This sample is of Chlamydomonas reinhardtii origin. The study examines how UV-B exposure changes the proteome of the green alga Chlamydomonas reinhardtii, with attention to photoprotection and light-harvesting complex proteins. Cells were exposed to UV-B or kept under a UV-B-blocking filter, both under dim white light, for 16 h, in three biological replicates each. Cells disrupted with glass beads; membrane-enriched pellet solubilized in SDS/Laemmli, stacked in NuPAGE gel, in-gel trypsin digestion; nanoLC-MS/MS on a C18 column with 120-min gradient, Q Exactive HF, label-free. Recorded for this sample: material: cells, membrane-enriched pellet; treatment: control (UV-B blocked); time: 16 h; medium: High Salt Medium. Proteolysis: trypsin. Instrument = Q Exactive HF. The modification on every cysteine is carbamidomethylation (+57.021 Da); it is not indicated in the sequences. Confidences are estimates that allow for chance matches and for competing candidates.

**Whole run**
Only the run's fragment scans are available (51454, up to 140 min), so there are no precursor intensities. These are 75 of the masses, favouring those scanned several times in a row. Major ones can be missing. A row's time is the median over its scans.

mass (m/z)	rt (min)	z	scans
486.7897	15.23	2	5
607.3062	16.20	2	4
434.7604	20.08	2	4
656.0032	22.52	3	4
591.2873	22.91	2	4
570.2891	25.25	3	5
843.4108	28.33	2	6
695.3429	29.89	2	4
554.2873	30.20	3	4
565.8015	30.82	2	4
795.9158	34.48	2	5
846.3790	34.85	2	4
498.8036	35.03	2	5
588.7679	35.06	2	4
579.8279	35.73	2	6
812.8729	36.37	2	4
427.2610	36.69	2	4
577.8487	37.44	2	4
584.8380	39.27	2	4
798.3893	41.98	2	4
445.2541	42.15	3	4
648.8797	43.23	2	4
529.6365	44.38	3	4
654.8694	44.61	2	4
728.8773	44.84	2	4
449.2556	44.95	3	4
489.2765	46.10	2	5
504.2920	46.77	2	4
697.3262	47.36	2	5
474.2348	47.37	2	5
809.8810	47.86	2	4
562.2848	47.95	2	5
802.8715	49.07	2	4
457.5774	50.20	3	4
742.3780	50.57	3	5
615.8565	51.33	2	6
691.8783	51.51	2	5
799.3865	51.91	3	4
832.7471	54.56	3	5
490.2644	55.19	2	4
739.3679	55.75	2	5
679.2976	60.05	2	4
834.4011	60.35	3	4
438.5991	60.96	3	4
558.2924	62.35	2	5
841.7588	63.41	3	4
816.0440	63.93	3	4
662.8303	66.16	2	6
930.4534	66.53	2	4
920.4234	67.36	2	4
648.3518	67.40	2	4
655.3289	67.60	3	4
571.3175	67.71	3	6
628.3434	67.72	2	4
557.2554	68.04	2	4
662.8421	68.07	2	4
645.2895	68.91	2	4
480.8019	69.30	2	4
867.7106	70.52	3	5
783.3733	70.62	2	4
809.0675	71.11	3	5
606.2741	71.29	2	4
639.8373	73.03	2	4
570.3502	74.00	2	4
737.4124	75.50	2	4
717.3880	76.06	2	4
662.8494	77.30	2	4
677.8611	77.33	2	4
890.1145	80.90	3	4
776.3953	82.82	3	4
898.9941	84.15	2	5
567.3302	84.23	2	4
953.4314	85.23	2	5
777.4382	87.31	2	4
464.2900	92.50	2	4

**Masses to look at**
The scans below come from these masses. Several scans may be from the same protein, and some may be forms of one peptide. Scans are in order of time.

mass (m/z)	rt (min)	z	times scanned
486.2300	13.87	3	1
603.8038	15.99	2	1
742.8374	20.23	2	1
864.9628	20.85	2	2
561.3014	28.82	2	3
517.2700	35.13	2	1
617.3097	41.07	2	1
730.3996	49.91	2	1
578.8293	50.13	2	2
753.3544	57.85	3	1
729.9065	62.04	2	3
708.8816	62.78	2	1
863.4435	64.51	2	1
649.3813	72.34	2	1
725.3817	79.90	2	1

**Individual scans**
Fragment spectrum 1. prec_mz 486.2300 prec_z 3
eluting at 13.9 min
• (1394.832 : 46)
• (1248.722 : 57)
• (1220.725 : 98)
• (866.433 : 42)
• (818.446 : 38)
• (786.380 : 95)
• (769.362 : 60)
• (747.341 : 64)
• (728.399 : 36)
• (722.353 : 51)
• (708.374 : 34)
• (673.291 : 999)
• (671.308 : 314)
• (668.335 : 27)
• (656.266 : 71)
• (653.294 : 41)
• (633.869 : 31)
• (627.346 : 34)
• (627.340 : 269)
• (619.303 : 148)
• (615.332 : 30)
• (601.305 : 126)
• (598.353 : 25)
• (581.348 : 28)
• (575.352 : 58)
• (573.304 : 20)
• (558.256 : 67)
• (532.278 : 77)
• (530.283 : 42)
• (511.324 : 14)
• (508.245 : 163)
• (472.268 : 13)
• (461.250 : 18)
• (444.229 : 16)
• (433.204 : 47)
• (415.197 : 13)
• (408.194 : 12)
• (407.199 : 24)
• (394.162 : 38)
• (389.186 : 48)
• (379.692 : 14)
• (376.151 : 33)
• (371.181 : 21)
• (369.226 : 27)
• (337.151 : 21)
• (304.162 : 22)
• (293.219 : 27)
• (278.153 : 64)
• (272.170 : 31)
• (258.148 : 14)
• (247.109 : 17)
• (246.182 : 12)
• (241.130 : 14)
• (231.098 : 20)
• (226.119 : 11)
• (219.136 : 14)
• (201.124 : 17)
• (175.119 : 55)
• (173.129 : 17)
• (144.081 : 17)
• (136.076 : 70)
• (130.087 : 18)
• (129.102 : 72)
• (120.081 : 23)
Match: TREGNDLYTEMK, 99%
From: ATP synthase subunit beta, chloroplastic (atpB, P06541)
Marked peaks: y1-H2O 129.10; y1-NH3 130.09; imm. Y 136.08; TE internal 231.10; b2-NH3 241.13; y2 278.15; b6++ 337.15; YTE-H2O internal 376.15; y3-H2O 389.19; YTE internal 394.16; y3 407.20; b4 444.23; y4 508.25; b5 558.26; y5-H2O 653.29; b6-NH3 656.27; y5 671.31; b6 673.29; b7-NH3 769.36; b7 786.38

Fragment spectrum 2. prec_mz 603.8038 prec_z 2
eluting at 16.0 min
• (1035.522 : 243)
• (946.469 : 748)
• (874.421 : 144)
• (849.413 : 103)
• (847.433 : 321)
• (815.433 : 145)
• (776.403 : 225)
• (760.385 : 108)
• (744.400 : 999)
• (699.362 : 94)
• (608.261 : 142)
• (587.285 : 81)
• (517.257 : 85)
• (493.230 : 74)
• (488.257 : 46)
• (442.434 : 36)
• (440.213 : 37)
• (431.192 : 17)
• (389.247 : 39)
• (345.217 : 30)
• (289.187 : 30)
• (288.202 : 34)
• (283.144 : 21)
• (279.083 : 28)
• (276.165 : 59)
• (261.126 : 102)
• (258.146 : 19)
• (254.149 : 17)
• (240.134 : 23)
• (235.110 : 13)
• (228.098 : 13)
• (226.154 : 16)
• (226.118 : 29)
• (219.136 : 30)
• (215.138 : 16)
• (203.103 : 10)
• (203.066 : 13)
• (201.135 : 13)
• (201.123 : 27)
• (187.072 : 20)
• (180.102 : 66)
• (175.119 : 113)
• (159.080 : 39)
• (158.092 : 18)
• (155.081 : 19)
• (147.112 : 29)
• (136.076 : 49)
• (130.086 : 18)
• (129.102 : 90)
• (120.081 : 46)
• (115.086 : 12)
Match: LM[Oxidation]MAPGVSASAR, 90%
From: riboflavin kinase (CHLRE_01g025250v5, A0A2K3E6B3)
Marked peaks: PG internal 155.08; y1-NH3 158.09; y1 175.12; APG internal 226.12; VSA-H2O internal 240.13; PGV internal 254.15; VSA internal 258.15; b2 261.13; M[Oxidation]M internal 279.08; y8 744.40; y9 815.43; b9 874.42; y10 946.47

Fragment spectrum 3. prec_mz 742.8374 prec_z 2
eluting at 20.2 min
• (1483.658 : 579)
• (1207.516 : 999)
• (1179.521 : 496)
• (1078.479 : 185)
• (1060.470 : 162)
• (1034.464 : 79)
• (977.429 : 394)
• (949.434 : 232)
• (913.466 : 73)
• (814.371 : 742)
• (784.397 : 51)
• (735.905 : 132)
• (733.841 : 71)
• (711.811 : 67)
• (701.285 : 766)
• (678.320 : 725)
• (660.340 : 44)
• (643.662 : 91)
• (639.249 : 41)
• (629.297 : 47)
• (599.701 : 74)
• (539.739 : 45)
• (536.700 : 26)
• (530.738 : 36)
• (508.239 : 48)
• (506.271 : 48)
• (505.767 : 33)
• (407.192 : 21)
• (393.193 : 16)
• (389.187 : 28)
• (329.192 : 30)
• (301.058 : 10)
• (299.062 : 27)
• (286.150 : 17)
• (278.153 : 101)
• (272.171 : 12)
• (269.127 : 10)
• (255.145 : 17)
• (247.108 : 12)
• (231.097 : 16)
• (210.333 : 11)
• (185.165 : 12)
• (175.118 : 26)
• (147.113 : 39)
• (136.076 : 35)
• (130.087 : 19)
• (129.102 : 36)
Against scan 1, this peptide measures about 27.99 Da heavier. Recurring here: scan 1's y2, y3 and y4. Moved by the same mass: that scan's b6 to 701.29, b7 to 814.37.
Match: [Formyl]-TREGNDLYTEMK, 85%
From: ATP synthase subunit beta, chloroplastic (atpB, P06541)
Marked peaks: y1-H2O 129.10; y1-NH3 130.09; imm. Y 136.08; y1 147.11; TE internal 231.10; b2-NH3 269.13; y2 278.15; b2 286.15; y3-H2O 389.19; y3 407.19; y4 508.24; b9-H2O++ 530.74; b9++ 539.74; y11++ 678.32; b6 701.29; prec-H2O++ 733.84; y6 784.40; b7 814.37; a8 949.43; b8 977.43; b9-H2O 1060.47; b9 1078.48; a10 1179.52; b10 1207.52

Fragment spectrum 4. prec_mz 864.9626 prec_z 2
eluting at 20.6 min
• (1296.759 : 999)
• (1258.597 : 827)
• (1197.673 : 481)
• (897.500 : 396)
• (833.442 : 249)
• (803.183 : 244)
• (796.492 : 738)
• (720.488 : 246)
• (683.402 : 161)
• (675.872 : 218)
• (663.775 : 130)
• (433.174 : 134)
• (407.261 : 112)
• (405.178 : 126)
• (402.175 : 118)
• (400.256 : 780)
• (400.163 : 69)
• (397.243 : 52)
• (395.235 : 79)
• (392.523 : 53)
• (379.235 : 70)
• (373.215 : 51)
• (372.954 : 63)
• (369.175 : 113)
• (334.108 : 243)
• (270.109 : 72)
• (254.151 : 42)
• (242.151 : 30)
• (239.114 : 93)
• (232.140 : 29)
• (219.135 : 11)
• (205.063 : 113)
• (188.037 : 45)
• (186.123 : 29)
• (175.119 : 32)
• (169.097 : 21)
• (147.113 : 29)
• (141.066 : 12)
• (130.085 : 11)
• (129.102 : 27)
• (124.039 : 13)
Match: GM[Oxidation]EVVDTGKPLSVPVGK, 90%
From: ATP synthase subunit beta, chloroplastic (atpB, P06541)
Marked peaks: y1-H2O 129.10; y1-NH3 130.09; b2-CH4SO 141.07; y1 147.11; y2-H2O 186.12; b2 205.06; PVG internal 254.15; b3-CH4SO 270.11; b3 334.11; b4-CH4SO 369.18; PLSV internal 397.24; y4 400.26; a4 405.18; b4 433.17; y8 796.49; y12 1197.67; y13 1296.76

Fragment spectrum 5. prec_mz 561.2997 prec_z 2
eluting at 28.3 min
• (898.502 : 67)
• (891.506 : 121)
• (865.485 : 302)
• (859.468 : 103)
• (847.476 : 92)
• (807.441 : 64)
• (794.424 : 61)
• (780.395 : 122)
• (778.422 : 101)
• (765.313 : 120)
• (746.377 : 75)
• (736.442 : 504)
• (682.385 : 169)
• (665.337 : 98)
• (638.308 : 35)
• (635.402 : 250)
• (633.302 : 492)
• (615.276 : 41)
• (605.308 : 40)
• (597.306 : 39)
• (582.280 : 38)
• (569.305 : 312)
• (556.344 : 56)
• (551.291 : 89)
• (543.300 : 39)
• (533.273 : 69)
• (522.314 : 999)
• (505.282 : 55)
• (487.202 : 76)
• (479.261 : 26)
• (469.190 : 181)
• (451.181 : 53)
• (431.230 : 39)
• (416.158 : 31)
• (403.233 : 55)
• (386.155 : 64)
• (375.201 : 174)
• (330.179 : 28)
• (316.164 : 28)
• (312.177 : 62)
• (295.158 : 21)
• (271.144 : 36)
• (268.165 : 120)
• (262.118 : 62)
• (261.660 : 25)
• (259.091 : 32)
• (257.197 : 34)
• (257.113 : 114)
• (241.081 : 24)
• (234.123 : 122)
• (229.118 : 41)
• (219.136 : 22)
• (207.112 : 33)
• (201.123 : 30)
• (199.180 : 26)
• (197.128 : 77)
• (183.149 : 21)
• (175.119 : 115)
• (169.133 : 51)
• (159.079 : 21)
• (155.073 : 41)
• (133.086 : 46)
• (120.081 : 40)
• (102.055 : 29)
Match: [Formyl]-VEETLPIHR, 90%
From: ATP synthase subunit beta, chloroplastic (atpB, P06541)
Marked peaks: imm. E 102.06; y1 175.12; a2 229.12; EE-H2O internal 241.08; b2 257.11; EE internal 259.09; y4++ 261.66; y2 312.18; b3 386.16; b4-H2O 469.19; b4 487.20; y4-NH3 505.28; y4 522.31; b5-H2O 582.28; y5 635.40; y6 736.44; y7-H2O 847.48; y7 865.49

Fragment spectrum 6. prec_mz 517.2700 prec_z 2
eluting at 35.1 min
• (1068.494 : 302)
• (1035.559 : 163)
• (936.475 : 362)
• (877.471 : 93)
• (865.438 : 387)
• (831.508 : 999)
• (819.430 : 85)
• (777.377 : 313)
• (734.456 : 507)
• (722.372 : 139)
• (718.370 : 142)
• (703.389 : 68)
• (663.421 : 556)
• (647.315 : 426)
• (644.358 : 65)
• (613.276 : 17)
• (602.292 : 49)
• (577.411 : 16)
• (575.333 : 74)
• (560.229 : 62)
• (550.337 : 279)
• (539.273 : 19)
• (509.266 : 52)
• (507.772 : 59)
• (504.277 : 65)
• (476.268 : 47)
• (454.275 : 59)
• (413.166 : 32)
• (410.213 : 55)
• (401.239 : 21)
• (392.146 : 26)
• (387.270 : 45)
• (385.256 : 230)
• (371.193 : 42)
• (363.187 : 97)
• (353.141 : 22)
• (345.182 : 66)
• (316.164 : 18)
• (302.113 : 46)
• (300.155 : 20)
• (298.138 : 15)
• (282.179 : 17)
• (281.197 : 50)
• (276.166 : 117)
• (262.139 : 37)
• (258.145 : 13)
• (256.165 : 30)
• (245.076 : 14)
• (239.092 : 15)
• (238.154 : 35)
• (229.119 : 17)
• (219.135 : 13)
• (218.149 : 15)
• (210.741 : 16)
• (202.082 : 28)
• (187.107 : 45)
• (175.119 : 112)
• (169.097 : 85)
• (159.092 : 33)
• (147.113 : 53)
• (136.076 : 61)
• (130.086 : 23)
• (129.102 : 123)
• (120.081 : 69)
Match: PAFVDLDTR, 99%
From: ATP synthase subunit beta, chloroplastic (atpB, P06541)
Marked peaks: imm. F 120.08; b2 169.10; y1 175.12; y2 276.17; b3 316.16; y4 504.28; y6 718.37; y7 865.44; y8 936.48

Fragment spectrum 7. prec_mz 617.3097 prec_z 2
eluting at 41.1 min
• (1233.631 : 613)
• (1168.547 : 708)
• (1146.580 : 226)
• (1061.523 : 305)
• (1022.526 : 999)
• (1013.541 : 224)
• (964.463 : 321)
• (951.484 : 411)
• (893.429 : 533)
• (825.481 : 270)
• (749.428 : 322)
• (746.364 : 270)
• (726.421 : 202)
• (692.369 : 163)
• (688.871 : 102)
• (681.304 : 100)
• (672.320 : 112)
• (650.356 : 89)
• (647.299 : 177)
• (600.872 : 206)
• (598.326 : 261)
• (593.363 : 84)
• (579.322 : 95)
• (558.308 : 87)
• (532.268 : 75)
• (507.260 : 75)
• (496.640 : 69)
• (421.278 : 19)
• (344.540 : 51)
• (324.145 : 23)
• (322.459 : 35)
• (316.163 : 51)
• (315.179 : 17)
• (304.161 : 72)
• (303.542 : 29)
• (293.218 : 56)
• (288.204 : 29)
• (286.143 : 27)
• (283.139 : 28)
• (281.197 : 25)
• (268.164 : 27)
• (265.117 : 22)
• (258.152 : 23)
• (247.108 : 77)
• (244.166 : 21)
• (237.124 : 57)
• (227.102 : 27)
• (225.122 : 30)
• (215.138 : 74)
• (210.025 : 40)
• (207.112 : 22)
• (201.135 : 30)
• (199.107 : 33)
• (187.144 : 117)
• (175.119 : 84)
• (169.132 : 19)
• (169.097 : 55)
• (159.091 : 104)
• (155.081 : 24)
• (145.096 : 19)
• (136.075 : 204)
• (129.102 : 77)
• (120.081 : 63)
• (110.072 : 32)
Match: TAPAFVDLDT[Formyl]R, 90%
From: ATP synthase subunit beta, chloroplastic (atpB, P06541)
Marked peaks: imm. F 120.08; a2 145.10; b2-H2O 155.08; y1 175.12; y2 304.16; PAF internal 316.16; y4 532.27; y5 647.30; y6 746.36; y7 893.43; y8 964.46; y9 1061.52

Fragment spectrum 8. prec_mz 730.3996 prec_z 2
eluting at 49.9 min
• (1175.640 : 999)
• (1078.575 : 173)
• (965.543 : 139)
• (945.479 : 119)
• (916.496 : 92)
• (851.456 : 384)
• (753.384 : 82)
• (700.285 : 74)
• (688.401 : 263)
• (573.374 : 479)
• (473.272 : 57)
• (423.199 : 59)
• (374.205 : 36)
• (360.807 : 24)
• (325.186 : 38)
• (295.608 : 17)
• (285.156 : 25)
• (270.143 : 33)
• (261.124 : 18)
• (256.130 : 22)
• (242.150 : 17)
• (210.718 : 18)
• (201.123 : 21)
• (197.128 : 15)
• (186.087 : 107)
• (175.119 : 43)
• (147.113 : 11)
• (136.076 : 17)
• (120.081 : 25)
Match: GQVPNIYN[Deamidated]ALTIR, 99%
From: ATP synthase subunit beta, chloroplastic (atpB, P06541)
Marked peaks: imm. Y 136.08; y1 175.12; b2 186.09; VP internal 197.13; b3 285.16; QVP internal 325.19; y5 573.37; y6 688.40; y7 851.46; y9 1078.58; y10 1175.64

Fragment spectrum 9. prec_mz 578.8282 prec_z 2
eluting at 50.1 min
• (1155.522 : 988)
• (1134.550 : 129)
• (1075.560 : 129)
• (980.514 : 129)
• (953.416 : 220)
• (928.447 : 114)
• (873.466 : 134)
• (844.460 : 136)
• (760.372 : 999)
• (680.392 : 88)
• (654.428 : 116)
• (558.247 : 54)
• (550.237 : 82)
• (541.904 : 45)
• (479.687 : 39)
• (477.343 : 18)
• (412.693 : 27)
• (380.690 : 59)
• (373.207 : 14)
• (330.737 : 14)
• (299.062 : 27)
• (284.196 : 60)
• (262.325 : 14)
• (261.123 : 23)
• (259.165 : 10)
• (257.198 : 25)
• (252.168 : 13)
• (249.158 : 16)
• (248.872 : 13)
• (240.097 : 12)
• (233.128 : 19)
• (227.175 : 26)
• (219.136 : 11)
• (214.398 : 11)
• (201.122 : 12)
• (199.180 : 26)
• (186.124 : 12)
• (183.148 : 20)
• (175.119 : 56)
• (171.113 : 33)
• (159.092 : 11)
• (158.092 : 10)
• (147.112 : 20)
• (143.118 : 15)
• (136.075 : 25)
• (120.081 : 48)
Match: GLLLPLCQSR, 99%
From: Bystin (CHLRE_01g063267v5, A0A2K3E8G9)
Marked peaks: a2 143.12; y1-NH3 158.09; b2 171.11; y1 175.12; b3 284.20; y6++ 380.69; y4 550.24; y6 760.37; y7 873.47

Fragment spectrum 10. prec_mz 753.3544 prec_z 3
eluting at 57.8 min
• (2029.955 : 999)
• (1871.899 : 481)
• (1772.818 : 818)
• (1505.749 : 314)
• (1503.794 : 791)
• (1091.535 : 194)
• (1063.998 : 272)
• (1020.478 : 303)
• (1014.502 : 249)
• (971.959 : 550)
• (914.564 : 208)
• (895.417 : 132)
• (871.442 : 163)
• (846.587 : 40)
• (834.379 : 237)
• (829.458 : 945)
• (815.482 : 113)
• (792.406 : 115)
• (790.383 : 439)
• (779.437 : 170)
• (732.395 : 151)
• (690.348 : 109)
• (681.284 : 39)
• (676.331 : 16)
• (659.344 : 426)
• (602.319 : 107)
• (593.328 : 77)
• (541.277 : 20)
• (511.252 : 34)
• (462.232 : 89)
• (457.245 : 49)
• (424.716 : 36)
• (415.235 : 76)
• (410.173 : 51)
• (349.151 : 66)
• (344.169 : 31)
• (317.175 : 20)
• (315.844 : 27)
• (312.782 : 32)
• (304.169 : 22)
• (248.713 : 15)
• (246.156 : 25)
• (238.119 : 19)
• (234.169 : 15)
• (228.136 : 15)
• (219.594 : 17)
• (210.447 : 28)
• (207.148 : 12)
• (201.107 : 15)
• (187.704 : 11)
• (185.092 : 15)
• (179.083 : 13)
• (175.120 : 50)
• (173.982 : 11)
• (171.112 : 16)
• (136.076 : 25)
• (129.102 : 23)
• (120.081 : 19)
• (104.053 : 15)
Match: no reliable match

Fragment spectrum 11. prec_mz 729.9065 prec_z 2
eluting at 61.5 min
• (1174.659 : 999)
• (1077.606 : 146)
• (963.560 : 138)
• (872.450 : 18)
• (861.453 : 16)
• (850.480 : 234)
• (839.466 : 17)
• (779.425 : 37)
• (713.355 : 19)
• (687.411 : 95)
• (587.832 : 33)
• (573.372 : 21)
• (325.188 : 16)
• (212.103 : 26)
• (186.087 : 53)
Compared with scan 8, this peptide measures about 0.99 Da lighter. The peaks in common include scan 8's b2 and y5. Moved by the same mass: that scan's y6 to 687.41, y7 to 850.48, y9 to 1077.61, y10 to 1174.66.
Match: GQVPNIYNALTIR, 99%
From: ATP synthase subunit beta, chloroplastic (atpB, P06541)
Marked peaks: b2 186.09; PN internal 212.10; QVP internal 325.19; y5 573.37; y10++ 587.83; y6 687.41; y7 850.48; y8 963.56; y9 1077.61; y10 1174.66

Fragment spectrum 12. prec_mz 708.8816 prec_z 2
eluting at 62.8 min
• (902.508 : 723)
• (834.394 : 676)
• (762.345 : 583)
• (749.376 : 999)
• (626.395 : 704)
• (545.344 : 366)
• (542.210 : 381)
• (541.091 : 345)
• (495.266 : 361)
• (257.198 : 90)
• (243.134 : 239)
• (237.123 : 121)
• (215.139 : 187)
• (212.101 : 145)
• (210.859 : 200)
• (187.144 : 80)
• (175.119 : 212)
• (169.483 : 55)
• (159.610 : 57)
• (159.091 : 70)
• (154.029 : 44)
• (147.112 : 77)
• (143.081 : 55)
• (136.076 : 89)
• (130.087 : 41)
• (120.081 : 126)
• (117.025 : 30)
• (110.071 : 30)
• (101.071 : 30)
Match: not identified

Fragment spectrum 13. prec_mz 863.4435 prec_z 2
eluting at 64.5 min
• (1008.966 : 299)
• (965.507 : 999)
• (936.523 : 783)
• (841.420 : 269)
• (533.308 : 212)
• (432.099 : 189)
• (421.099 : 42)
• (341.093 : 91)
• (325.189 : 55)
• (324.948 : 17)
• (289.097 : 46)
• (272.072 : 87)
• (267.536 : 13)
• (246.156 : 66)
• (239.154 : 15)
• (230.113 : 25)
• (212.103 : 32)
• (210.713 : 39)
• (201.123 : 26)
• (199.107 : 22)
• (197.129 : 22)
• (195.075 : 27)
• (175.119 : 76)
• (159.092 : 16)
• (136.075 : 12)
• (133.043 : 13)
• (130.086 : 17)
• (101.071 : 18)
Match: no confident match

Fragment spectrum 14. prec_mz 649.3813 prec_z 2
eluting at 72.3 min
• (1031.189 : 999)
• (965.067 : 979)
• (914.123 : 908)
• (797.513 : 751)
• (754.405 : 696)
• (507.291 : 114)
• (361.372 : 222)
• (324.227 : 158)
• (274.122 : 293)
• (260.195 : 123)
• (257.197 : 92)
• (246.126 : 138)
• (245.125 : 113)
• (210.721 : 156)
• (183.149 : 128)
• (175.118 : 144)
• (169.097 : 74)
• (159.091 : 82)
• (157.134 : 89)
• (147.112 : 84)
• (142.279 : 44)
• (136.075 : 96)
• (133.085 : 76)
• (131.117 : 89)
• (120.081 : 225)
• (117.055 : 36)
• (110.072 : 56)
Match: ICINPILVDLK, 90%
From: DEAD box protein 1 (CHLRE_03g188750v5, A0A2K3DY65)
Marked peaks: y1 147.11; a2 246.13; y2 260.20; b2 274.12; y7 797.51

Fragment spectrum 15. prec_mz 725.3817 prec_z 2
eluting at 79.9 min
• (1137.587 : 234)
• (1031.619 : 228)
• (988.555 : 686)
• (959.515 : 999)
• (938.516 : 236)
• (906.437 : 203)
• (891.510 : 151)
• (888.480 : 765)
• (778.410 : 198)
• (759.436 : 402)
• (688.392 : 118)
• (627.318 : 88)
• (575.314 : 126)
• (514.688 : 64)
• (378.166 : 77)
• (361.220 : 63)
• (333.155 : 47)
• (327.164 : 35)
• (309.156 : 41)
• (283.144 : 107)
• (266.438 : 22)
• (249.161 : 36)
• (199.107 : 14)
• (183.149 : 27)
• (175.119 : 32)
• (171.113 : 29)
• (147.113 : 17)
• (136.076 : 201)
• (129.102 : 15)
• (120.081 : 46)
Match: VDYLAEAIVDSVR, 99%
From: Aspartate aminotransferase (CHLRE_02g097900v5, A8I263)
Marked peaks: imm. Y 136.08; y1 175.12; y3 361.22; b3 378.17; y5 575.31; y7 759.44; y8 888.48; y9 959.52

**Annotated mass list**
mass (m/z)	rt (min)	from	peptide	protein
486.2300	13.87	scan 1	TREGNDLYTEMK	atpB
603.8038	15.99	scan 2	LM[Oxidation]MAPGVSASAR	riboflavin kinase (A0A2K3E6B3)
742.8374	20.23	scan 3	[Formyl]-TREGNDLYTEMK	atpB
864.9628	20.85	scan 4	GM[Oxidation]EVVDTGKPLSVPVGK	atpB
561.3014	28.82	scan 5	[Formyl]-VEETLPIHR	atpB
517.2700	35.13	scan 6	PAFVDLDTR	atpB
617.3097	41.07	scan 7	TAPAFVDLDT[Formyl]R	atpB
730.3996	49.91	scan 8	GQVPNIYN[Deamidated]ALTIR	atpB
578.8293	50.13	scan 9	GLLLPLCQSR	Bystin (A0A2K3E8G9)
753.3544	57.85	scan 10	unassigned	-
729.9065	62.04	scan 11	GQVPNIYNALTIR	atpB
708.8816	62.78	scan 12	unassigned	-
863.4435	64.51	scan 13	unassigned	-
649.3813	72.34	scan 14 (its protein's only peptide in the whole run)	ICINPILVDLK	DEAD box protein 1 (A0A2K3DY65) (rests on one peptide)
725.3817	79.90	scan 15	VDYLAEAIVDSVR	Aspartate aminotransferase (A8I263)

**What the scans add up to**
- Scans 1, 3, 4, 5, 6, 7, 8 and 11: 6 peptides of ATP synthase subunit beta, chloroplastic (atpB, P06541). These scans cover residues 28-40, 78-94, 116-135 and 196-207 of its 481 residues.